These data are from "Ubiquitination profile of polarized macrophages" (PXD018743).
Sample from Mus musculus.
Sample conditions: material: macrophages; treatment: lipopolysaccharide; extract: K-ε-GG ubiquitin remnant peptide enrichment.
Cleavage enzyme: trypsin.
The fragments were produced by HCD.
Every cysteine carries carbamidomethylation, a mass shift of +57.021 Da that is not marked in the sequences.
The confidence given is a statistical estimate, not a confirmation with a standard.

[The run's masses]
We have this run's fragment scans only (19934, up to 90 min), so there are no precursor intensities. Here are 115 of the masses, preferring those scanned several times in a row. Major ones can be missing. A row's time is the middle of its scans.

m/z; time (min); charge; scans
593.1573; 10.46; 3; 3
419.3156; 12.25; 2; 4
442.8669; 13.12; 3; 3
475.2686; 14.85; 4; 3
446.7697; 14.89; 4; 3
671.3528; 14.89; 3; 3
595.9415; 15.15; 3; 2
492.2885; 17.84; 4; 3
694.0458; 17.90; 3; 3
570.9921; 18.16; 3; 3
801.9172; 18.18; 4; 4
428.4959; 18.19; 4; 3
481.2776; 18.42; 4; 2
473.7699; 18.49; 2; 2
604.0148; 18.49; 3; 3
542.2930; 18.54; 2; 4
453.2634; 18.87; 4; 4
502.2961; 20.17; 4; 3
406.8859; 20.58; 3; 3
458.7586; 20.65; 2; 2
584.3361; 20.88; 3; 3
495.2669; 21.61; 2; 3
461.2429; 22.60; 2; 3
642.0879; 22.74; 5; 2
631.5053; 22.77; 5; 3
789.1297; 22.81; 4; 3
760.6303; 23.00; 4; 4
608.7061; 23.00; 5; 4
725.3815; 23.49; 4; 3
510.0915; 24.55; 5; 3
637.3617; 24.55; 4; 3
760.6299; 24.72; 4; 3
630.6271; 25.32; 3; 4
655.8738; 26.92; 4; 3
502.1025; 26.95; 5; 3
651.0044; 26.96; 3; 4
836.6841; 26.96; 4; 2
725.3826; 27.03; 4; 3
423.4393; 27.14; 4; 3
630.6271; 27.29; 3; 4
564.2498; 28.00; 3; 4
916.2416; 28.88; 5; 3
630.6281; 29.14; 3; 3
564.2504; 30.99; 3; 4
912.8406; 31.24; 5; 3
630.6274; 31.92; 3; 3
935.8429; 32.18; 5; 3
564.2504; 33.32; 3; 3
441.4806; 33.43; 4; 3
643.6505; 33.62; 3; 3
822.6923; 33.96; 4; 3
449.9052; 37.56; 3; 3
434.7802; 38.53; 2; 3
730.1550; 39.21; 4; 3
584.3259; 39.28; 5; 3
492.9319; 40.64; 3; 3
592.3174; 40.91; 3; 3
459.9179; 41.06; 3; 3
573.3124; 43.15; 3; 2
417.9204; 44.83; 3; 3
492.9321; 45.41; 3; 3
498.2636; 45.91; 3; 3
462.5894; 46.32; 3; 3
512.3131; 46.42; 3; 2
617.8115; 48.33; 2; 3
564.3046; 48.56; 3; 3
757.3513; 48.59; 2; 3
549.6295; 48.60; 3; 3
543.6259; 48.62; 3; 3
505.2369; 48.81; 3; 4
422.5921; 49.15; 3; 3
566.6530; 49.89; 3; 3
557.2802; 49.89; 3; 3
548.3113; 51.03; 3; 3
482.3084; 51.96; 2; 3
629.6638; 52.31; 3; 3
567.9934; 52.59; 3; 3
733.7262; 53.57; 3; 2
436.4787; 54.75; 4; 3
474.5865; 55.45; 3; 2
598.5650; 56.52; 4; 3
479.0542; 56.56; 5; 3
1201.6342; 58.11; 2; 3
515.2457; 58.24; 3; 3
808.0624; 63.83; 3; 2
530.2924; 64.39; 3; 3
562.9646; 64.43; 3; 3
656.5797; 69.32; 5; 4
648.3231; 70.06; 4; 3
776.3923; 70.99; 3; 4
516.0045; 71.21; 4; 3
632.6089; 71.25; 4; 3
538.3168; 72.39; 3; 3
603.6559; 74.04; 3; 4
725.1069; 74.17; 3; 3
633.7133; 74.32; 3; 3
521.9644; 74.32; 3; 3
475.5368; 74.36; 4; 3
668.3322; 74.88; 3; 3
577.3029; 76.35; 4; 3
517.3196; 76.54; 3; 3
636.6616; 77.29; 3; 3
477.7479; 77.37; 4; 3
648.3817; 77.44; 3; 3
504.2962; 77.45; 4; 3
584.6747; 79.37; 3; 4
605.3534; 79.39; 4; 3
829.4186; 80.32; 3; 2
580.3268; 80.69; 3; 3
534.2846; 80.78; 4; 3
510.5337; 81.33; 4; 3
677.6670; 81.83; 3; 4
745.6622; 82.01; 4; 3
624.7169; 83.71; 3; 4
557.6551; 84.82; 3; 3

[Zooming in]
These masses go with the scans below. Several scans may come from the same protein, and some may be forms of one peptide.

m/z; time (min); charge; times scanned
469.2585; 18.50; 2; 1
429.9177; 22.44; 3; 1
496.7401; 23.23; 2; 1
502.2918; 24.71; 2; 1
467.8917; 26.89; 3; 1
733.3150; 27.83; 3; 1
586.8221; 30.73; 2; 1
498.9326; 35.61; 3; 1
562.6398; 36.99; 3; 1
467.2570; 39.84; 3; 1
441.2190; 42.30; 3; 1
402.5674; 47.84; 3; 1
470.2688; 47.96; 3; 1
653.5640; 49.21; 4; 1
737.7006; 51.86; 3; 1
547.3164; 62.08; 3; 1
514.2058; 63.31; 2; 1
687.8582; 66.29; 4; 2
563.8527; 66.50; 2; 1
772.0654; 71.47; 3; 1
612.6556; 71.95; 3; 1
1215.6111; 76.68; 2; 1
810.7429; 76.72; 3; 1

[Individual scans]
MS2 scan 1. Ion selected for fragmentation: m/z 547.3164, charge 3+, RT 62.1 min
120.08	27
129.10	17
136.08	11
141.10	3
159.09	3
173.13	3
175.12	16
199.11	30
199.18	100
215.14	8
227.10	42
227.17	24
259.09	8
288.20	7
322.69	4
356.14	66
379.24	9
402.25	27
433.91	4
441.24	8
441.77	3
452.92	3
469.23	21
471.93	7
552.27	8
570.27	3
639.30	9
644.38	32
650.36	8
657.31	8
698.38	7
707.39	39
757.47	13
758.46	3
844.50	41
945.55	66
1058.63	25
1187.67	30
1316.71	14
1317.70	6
ID: ILPEEITSLK[+114.0429]NLR, probability 99%
Peak assignments:
mz,ion
175.12,y(1)
199.11,internal-PE-CO
199.18,a(2)
215.14,internal-IT
227.10,internal-PE
227.17,b(2)
259.09,internal-EE
288.20,y(2)
322.69,y(4)++
356.14,internal-PEE
379.24,y(5)++
402.25,y(3)
469.23,internal-LPEE
471.93,y(11)+++
570.27,internal-PEEIT
644.38,y(4)
657.31,internal-PEEITS
698.38,y(11)-H2O++
707.39,y(11)++
757.47,y(5)
844.50,y(6)
945.55,y(7)
1058.63,y(8)
1187.67,y(9)
1316.71,y(10)

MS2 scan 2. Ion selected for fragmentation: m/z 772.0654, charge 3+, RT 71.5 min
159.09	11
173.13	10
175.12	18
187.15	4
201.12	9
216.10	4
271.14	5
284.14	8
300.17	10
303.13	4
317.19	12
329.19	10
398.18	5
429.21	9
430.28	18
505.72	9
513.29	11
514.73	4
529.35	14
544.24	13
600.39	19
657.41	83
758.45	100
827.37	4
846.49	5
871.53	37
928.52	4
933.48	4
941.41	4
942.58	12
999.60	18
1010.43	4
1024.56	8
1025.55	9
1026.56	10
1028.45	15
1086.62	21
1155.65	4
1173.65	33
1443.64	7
ID: GK[+114.0429]EDPWNSISSGALTGAVLAAR, probability 99%
Peak assignments:
mz,ion
159.09,W immonium
173.13,internal-SI-CO
175.12,y(1)
201.12,internal-SI
216.10,internal-SGA
284.14,internal-PW
300.17,b(2)
303.13,internal-SSGA
317.19,y(3)
398.18,internal-PWN
429.21,b(3)
430.28,y(4)
505.72,b(8)-H2O++
514.73,b(8)++
529.35,y(5)
544.24,b(4)
600.39,y(6)
657.41,y(7)
758.45,y(8)
827.37,b(6)
871.53,y(9)
941.41,b(7)
942.58,y(10)
999.60,y(11)
1010.43,b(8)-H2O
1028.45,b(8)
1086.62,y(12)
1155.65,y(13)-H2O
1173.65,y(13)
1443.64,b(13)

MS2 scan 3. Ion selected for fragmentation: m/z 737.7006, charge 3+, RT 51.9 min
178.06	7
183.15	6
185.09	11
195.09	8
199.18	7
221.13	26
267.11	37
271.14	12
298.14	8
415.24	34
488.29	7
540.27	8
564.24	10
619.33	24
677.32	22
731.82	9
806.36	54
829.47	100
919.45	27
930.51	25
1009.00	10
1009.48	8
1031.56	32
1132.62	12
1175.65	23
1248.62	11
ID: HEPEAIELCTTTPLMK[+114.0429]AR, probability 99%
Peak assignments:
mz,ion
267.11,b(2)
298.14,internal-PEA
415.24,y(6)++
488.29,y(3)
540.27,internal-PEAIE
564.24,b(5)
619.33,y(4)
677.32,b(6)
806.36,b(7)
829.47,y(6)
919.45,b(8)
930.51,y(7)
1031.56,y(8)
1132.62,y(9)

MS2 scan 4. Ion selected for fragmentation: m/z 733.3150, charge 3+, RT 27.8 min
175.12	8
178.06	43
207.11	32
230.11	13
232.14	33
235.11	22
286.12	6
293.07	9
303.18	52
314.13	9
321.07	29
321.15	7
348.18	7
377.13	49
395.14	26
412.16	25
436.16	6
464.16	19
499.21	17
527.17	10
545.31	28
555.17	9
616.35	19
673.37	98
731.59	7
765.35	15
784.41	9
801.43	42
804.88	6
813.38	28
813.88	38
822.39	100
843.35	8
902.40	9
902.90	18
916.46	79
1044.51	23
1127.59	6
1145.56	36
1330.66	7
ID: FSCCPDTGQTQDQGAK[+114.0429]AGR, probability 99%
Peak assignments:
mz,ion
175.12,y(1)
207.11,a(2)
230.11,internal-QT
232.14,y(2)
235.11,b(2)
293.07,internal-CC-CO
303.18,y(3)
314.13,internal-PDT
321.07,internal-CC
377.13,b(3)-H2O
395.14,b(3)
499.21,internal-PDTGQ
527.17,a(4)
545.31,y(4)
555.17,b(4)
616.35,y(5)
673.37,y(6)
765.35,y(14)-NH3++
784.41,y(7)-NH3
801.43,y(7)
813.38,y(15)-H2O++
813.88,y(15)-NH3++
822.39,y(15)++
902.40,y(16)++
902.90,y(16)++ isotope
916.46,y(8)
1044.51,y(9)
1145.56,y(10)
1330.66,y(12)

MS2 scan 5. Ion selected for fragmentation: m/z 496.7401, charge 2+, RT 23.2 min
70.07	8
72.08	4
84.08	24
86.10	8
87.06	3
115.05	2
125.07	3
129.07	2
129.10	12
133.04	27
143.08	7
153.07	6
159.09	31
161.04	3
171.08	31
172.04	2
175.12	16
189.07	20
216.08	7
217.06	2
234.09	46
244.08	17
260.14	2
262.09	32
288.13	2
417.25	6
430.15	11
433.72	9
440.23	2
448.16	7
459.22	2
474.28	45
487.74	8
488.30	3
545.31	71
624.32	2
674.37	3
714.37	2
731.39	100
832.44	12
ID: CTWGK[+114.0429]AR, probability 99%
Peak assignments:
mz,ion
133.04,a(1)
159.09,W immonium
175.12,y(1)
234.09,a(2)
244.08,b(2)-H2O
260.14,internal-TW-CO
262.09,b(2)
288.13,internal-TW
430.15,b(3)-H2O
448.16,b(3)
487.74,precursor-H2O++
488.30,y(3)
545.31,y(4)
714.37,y(5)-NH3
731.39,y(5)
832.44,y(6)

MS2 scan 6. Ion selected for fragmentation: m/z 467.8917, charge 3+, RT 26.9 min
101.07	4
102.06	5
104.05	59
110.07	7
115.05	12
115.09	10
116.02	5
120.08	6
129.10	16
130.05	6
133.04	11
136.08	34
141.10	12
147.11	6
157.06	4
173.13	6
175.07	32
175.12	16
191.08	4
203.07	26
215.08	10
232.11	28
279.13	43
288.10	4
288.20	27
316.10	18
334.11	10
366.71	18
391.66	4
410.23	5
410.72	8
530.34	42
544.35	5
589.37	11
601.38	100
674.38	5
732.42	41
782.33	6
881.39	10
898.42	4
ID: CVQHQEVK[+114.0429]PY, probability 45%
Peak assignments:
mz,ion
101.07,Q immonium
102.06,E immonium
110.07,H immonium
133.04,a(1)
136.08,Y immonium
232.11,a(2)
279.13,y(2)
391.66,b(6)++
782.33,b(6)
881.39,b(7)

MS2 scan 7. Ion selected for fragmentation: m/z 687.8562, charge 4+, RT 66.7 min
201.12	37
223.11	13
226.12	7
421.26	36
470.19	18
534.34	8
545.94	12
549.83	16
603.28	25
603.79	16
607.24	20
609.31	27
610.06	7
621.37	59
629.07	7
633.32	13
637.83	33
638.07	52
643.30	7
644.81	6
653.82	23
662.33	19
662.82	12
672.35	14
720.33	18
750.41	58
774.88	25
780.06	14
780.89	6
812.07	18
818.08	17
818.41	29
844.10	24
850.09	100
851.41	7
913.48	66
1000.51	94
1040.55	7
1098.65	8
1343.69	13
ID: SLPGAEDHIKDLETK[+114.0429]SYESLFVR, probability 90%
Peak assignments:
mz,ion
201.12,b(2)
226.12,internal-PGA
421.26,y(3)
470.19,internal-PGAED
534.34,y(4)
607.24,internal-PGAEDH
621.37,y(5)
637.83,y(21)++++
638.07,y(21)++++ isotope
672.35,y(10)++
750.41,y(6)
850.09,y(21)+++
913.48,y(7)
1000.51,y(8)
1343.69,y(10)

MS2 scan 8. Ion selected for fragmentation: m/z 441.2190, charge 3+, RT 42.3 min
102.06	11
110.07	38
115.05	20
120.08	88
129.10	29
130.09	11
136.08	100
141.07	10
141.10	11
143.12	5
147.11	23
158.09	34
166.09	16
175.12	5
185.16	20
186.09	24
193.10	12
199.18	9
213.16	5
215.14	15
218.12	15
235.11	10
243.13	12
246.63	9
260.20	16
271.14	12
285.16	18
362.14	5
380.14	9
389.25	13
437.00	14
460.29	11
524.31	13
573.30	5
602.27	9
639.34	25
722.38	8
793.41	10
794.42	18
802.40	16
ID: GK[+114.0429]GYYDTYLK, probability 99%
Peak assignments:
mz,ion
129.10,y(1)-H2O
130.09,y(1)-NH3
136.08,Y immonium
147.11,y(1)
260.20,y(2)
362.14,internal-YDT-H2O
380.14,internal-YDT
524.31,y(4)
639.34,y(5)
802.40,y(6)

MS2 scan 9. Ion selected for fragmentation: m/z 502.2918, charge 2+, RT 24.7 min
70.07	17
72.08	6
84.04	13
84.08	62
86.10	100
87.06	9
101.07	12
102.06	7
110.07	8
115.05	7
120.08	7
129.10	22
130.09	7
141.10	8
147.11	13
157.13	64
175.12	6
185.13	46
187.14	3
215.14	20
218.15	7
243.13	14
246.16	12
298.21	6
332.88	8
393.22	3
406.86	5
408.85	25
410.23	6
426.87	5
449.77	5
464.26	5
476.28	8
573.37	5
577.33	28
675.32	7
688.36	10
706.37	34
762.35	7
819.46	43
ID: ALLETK[+114.0429]SK, probability 99%
Peak assignments:
mz,ion
84.04,E-H2O immonium
84.08,K-NH3 immonium
86.10,L/I immonium
102.06,E immonium
129.10,y(1)-H2O
130.09,y(1)-NH3
147.11,y(1)
157.13,a(2)
185.13,b(2)
215.14,internal-LE-CO
243.13,internal-LE
298.21,b(3)
410.23,y(6)++
476.28,y(3)
577.33,y(4)
688.36,y(5)-H2O
706.37,y(5)
819.46,y(6)

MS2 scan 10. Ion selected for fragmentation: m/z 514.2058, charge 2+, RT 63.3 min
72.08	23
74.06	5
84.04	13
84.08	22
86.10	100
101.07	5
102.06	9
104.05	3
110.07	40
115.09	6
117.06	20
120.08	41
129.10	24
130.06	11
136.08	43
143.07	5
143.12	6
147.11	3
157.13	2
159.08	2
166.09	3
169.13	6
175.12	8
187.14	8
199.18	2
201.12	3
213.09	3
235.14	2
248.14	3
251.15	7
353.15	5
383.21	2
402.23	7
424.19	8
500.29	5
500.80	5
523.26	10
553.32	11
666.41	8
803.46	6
ID: no peptide assigned

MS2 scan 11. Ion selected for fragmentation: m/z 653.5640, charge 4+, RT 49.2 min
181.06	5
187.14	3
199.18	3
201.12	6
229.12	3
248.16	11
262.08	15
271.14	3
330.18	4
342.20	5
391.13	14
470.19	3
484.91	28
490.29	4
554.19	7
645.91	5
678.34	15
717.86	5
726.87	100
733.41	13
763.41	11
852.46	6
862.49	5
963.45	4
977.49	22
ID: NM[+15.9949]EYYK[+114.0429]SLPGAEDHIKDLETK, probability 90%
Peak assignments:
mz,ion
201.12,internal-SL
229.12,internal-DL
248.16,y(2)
262.08,b(2)
330.18,internal-K[+114.0429]S
391.13,b(3)
470.19,internal-PGAED
484.91,y(13)+++
490.29,y(4)
554.19,b(4)
678.34,y(12)++
717.86,y(13)-H2O++
726.87,y(13)++
733.41,y(6)

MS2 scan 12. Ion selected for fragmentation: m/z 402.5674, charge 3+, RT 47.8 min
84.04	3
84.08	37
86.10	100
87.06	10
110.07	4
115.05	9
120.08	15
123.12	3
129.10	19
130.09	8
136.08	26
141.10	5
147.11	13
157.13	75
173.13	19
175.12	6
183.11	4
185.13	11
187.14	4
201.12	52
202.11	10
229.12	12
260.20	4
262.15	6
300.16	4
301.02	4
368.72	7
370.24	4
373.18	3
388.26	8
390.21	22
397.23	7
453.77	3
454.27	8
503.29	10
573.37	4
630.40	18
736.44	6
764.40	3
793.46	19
ID: AIDLYK[+114.0429]QLK, probability 99%
Peak assignments:
mz,ion
84.04,Q-NH3 immonium
84.08,K-NH3 immonium
86.10,L/I immonium
129.10,y(1)-H2O
130.09,y(1)-NH3
136.08,Y immonium
147.11,y(1)
157.13,a(2)
185.13,b(2)
201.12,internal-ID-CO
229.12,internal-ID
260.20,y(2)
300.16,b(3)
370.24,y(3)-H2O
388.26,y(3)
397.23,y(5)++
453.77,y(6)++
630.40,y(4)
793.46,y(5)

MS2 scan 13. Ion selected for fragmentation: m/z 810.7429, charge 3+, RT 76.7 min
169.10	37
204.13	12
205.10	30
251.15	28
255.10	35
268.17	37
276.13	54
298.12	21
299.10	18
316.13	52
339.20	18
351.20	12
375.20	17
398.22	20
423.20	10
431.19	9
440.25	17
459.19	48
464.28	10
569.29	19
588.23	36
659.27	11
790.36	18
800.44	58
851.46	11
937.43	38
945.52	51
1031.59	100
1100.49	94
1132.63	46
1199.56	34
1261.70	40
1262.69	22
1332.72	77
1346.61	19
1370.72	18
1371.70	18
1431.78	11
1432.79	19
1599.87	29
ID: [+42.0106]-TEWEAATPAVAETPDIK[+114.0429]LFGK, probability 99%
Peak assignments:
mz,ion
169.10,internal-PA
204.13,y(2)
205.10,internal-FG
255.10,b(2)-H2O
268.17,internal-PAV
298.12,internal-EW-H2O
316.13,internal-EW
339.20,internal-PAVA
351.20,y(3)
431.19,a(3)
459.19,b(3)
464.28,y(4)
569.29,internal-PAVAET
588.23,b(4)
659.27,b(5)
800.44,y(14)++
1031.59,y(8)
1132.63,y(9)
1332.72,y(11)
1431.78,y(12)
1599.87,y(14)

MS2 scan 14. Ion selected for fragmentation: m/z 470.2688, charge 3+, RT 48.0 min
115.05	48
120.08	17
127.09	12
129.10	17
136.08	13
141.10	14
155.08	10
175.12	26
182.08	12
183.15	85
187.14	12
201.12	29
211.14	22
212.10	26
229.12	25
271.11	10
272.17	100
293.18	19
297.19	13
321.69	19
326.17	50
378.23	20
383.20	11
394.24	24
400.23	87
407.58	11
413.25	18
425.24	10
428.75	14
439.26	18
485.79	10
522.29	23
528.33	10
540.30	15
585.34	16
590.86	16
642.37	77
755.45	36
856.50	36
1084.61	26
ID: GGPIDLTLK[+114.0429]QPR, probability 99%
Peak assignments:
mz,ion
115.05,b(2)
127.09,internal-GP-CO
155.08,internal-GP
175.12,y(1)
183.15,internal-PI-CO
201.12,internal-ID-CO
211.14,internal-PI
212.10,b(3)
229.12,internal-ID
272.17,y(2)
321.69,y(4)++
326.17,internal-PID
378.23,y(5)++
400.23,y(3)
428.75,y(6)++
439.26,internal-PIDL
540.30,internal-PIDLT
642.37,y(4)
755.45,y(5)
856.50,y(6)
1084.61,y(8)

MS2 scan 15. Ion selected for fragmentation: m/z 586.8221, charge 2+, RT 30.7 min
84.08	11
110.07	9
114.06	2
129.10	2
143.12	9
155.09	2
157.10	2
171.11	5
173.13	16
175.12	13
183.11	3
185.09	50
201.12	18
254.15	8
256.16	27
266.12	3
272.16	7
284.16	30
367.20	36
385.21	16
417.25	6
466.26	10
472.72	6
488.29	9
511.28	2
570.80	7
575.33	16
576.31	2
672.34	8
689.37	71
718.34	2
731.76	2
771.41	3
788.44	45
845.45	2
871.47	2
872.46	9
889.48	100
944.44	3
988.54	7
ID: [+42.0106]-AAVTVNSAK[+114.0429]R, probability 99%
Peak assignments:
mz,ion
114.06,b(1)
143.12,internal-AV-CO
157.10,a(2)
171.11,internal-AV
173.13,internal-VT-CO
175.12,y(1)
183.11,internal-VT-H2O
185.09,b(2)
201.12,internal-VT
254.15,internal-AVT-H2O
256.16,a(3)
272.16,internal-AVT
284.16,b(3)
367.20,b(4)-H2O
385.21,b(4)
417.25,y(2)
466.26,b(5)-H2O
488.29,y(3)
575.33,y(4)
672.34,y(5)-NH3
689.37,y(5)
771.41,y(6)-NH3
788.44,y(6)
871.47,y(7)-H2O
872.46,y(7)-NH3
889.48,y(7)

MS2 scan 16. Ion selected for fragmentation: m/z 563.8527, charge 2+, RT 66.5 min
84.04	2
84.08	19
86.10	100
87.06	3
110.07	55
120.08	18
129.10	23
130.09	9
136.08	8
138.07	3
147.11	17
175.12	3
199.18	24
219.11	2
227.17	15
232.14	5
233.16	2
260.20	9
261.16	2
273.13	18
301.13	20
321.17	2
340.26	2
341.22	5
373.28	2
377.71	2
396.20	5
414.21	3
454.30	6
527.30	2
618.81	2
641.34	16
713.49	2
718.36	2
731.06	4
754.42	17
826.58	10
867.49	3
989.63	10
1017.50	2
ID: HYLINILLK, probability 99%
Peak assignments:
mz,ion
84.08,K-NH3 immonium
86.10,L/I immonium
87.06,N immonium
110.07,H immonium
129.10,y(1)-H2O
130.09,y(1)-NH3
136.08,Y immonium
147.11,y(1)
199.18,internal-LI-CO
227.17,internal-LI
260.20,y(2)
273.13,a(2)
301.13,b(2)
321.17,b(5)++
340.26,internal-ILL
341.22,internal-LIN
373.28,y(3)
377.71,b(6)++
396.20,b(3)-H2O
414.21,b(3)
454.30,internal-LINI
527.30,b(4)
641.34,b(5)
713.49,y(6)
754.42,b(6)
826.58,y(7)
989.63,y(8)

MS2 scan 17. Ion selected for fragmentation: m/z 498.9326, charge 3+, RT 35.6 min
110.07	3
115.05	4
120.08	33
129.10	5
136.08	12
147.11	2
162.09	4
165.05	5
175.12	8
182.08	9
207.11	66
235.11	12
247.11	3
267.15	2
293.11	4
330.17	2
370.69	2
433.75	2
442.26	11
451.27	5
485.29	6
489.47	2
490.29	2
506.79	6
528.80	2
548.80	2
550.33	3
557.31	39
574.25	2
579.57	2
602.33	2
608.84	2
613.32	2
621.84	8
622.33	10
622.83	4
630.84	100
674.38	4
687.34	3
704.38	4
ID: SFFTEK[+114.0429]RPVNR, probability 99%
Peak assignments:
mz,ion
120.08,F immonium
175.12,y(1)
207.11,a(2)
235.11,b(2)
433.75,y(6)-NH3++
442.26,y(6)++
485.29,y(4)
506.79,y(7)++
548.80,y(8)-NH3++
557.31,y(8)++
621.84,y(9)-H2O++
622.33,y(9)-NH3++
630.84,y(9)++
704.38,y(10)++

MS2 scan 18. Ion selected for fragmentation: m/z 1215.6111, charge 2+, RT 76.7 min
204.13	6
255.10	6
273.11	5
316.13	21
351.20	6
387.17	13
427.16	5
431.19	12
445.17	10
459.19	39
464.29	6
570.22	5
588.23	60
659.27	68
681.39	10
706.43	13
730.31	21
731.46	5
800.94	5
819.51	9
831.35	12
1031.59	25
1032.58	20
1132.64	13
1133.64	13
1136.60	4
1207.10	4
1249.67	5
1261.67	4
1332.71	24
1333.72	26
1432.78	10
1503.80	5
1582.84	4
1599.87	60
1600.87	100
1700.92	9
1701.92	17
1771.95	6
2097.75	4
Same neutral mass as scan 13, in a different charge state and at about the same time. Shared peaks include that scan's b(5), y(2), y(3), y(4), y(8), y(9), y(11) and y(14).
ID: [+42.0106]-TEWEAATPAVAETPDIK[+114.0429]LFGK, probability 99%
Peak assignments:
mz,ion
204.13,y(2)
255.10,b(2)-H2O
273.11,b(2)
316.13,internal-EW
351.20,y(3)
387.17,internal-WEA
427.16,internal-EWE-H2O
431.19,a(3)
445.17,internal-EWE
459.19,b(3)
464.29,y(4)
570.22,b(4)-H2O
588.23,b(4)
659.27,b(5)
681.39,internal-PDIK[+114.0429]L
706.43,y(5)
730.31,b(6)
819.51,y(6)
831.35,b(7)
1031.59,y(8)
1132.64,y(9)
1133.64,y(9) isotope
1207.10,precursor-NH3++
1261.67,y(10)
1332.71,y(11)
1333.72,y(11) isotope
1582.84,y(14)-NH3
1599.87,y(14)
1600.87,y(14) isotope
1700.92,y(15)
1701.92,y(15) isotope
1771.95,y(16)

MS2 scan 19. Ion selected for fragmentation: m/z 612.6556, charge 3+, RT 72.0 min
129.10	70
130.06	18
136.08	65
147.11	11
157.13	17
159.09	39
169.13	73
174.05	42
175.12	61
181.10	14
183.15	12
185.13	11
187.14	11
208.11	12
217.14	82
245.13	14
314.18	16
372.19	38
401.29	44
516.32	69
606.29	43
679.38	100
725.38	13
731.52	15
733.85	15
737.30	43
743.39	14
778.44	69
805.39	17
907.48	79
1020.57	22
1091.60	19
ID: IMEEK[+114.0429]ALEVYDLIR, probability 99%
Peak assignments:
mz,ion
136.08,Y immonium
157.13,internal-AL-CO
175.12,y(1)
185.13,internal-AL
217.14,a(2)
245.13,b(2)
314.18,internal-K[+114.0429]A
401.29,y(3)
516.32,y(4)
679.38,y(5)
778.44,y(6)
907.48,y(7)
1020.57,y(8)
1091.60,y(9)

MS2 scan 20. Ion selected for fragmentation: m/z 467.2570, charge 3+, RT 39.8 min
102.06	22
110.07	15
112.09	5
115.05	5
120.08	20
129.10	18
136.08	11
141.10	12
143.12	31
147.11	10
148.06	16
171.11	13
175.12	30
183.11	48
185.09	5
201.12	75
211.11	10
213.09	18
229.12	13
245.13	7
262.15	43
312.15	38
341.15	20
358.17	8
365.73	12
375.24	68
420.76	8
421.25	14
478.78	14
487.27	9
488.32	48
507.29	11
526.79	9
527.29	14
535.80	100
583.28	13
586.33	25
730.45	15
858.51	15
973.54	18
ID: EVTPDQK[+114.0429]LLSR, probability 99%
Peak assignments:
mz,ion
102.06,a(1)
112.09,R-NH3 immonium
175.12,y(1)
185.09,internal-PD-CO
201.12,a(2)
211.11,b(2)-H2O
213.09,internal-PD
229.12,b(2)
245.13,y(2)-NH3
262.15,y(2)
312.15,b(3)-H2O
341.15,internal-PDQ
365.73,y(5)++
375.24,y(3)
420.76,y(6)-H2O++
421.25,y(6)-NH3++
487.27,y(7)++
488.32,y(4)
526.79,y(8)-H2O++
527.29,y(8)-NH3++
535.80,y(8)++
583.28,internal-PDQK[+114.0429]
586.33,y(9)++
730.45,y(5)
858.51,y(6)
973.54,y(7)

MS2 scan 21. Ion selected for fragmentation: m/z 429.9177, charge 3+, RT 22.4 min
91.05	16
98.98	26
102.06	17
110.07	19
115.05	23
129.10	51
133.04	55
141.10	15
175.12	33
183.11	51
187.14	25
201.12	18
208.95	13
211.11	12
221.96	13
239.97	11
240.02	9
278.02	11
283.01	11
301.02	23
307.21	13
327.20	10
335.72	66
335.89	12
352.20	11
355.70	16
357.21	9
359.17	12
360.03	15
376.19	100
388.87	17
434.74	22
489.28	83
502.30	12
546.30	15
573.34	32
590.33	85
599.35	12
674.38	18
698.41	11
ID: KVEK[+114.0429]VTISNR, probability 99%
Peak assignments:
mz,ion
102.06,E immonium
175.12,y(1)
357.21,b(3)
359.17,y(3)-NH3
376.19,y(3)
489.28,y(4)
590.33,y(5)
599.35,b(4)
698.41,b(5)

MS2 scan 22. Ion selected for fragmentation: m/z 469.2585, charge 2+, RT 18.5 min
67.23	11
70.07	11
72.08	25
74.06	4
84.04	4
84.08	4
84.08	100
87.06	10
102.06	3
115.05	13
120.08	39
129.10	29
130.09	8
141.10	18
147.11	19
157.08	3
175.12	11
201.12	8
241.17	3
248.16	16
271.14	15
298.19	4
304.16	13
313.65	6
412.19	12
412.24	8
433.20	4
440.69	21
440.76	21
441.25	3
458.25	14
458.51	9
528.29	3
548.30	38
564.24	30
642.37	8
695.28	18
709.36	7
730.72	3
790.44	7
ID: FK[+114.0429]SNVTK, probability 98%
Peak assignments:
mz,ion
72.08,V immonium
74.06,T immonium
84.08,K-NH3 immonium
87.06,N immonium
120.08,F immonium
129.10,y(1)-H2O
130.09,y(1)-NH3
147.11,y(1)
248.16,y(2)
548.30,y(5)
790.44,y(6)

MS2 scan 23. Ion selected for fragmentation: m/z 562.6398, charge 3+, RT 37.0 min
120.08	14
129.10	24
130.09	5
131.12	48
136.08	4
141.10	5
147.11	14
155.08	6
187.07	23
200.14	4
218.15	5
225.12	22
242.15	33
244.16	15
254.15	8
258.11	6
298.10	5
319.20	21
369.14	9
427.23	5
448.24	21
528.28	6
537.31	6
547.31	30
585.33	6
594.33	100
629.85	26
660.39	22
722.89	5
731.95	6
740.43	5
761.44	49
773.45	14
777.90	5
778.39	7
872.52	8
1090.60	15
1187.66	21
ID: LQGEAPSK[+114.0429]TLVETAK, probability 99%
Peak assignments:
mz,ion
129.10,y(1)-H2O
130.09,y(1)-NH3
147.11,y(1)
187.07,internal-GE
200.14,y(2)-H2O
218.15,y(2)
225.12,b(2)-NH3
242.15,b(2)
258.11,internal-GEA
319.20,y(3)
427.23,internal-PSK[+114.0429]
448.24,y(4)
528.28,internal-PSK[+114.0429]T
547.31,y(5)
585.33,y(10)-H2O++
594.33,y(10)++
629.85,y(11)++
660.39,y(6)
722.89,y(13)++
761.44,y(7)
777.90,y(14)-H2O++
778.39,y(14)-NH3++
1090.60,y(9)
1187.66,y(10)

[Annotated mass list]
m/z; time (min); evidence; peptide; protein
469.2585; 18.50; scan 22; FK[+114.0429]SNVTK; Prelid1
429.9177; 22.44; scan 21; KVEK[+114.0429]VTISNR; Hsp90ab1
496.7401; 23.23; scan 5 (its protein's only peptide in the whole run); CTWGK[+114.0429]AR; Magix (rests on one peptide)
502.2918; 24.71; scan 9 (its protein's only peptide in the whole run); ALLETK[+114.0429]SK; Sec63 (rests on one peptide)
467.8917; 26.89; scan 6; CVQHQEVK[+114.0429]PY (only a guess); Mthfs, if the peptide is right
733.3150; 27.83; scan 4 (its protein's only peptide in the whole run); FSCCPDTGQTQDQGAK[+114.0429]AGR; Dph2 (rests on one peptide)
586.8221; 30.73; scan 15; [+42.0106]-AAVTVNSAK[+114.0429]R; Mthfs
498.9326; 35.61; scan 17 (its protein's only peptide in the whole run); SFFTEK[+114.0429]RPVNR; Tmed3 (rests on one peptide)
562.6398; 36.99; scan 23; LQGEAPSK[+114.0429]TLVETAK; Prelid1
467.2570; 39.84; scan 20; EVTPDQK[+114.0429]LLSR; Prelid1
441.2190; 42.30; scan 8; GK[+114.0429]GYYDTYLK; Mthfs
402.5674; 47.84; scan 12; AIDLYK[+114.0429]QLK; Chuk
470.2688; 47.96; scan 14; GGPIDLTLK[+114.0429]QPR; Chuk
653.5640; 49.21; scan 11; NM[+15.9949]EYYK[+114.0429]SLPGAEDHIKDLETK; Crtap
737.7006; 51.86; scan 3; HEPEAIELCTTTPLMK[+114.0429]AR; Pid1
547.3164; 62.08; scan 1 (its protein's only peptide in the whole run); ILPEEITSLK[+114.0429]NLR; Lrrc40 (rests on one peptide)
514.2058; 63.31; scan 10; unassigned; -
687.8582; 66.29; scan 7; SLPGAEDHIKDLETK[+114.0429]SYESLFVR; Crtap
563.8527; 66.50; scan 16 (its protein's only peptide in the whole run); HYLINILLK; Ralgapa2 (rests on one peptide)
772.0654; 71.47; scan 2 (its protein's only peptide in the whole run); GK[+114.0429]EDPWNSISSGALTGAVLAAR; Timm17b (rests on one peptide)
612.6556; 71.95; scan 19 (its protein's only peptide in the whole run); IMEEK[+114.0429]ALEVYDLIR; Ciao2a (rests on one peptide)
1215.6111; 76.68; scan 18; [+42.0106]-TEWEAATPAVAETPDIK[+114.0429]LFGK; Rps5
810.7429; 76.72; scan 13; [+42.0106]-TEWEAATPAVAETPDIK[+114.0429]LFGK; Rps5

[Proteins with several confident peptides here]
- Scans 7 and 11: 2 peptides of Cartilage-associated protein (Crtap, Q9CYD3). These scans cover residues 183-211 of its 400 residues.
- Scans 8 and 15: 2 peptides of 5-formyltetrahydrofolate cyclo-ligase (Mthfs, Q9D110). These scans cover residues 2-11 and 149-158 of its 203 residues. Scan 6 may belong here too.
- Scans 12 and 14: 2 peptides of Inhibitor of nuclear factor kappa-B kinase subunit alpha (Chuk, Q60680). These scans cover residues 288-299 and 564-572 of its 745 residues.
- Scans 20, 22 and 23: 3 peptides of PRELI domain-containing protein 1, mitochondrial (Prelid1, Q8R107). These scans cover residues 43-53, 151-157 and 169-183 of its 217 residues.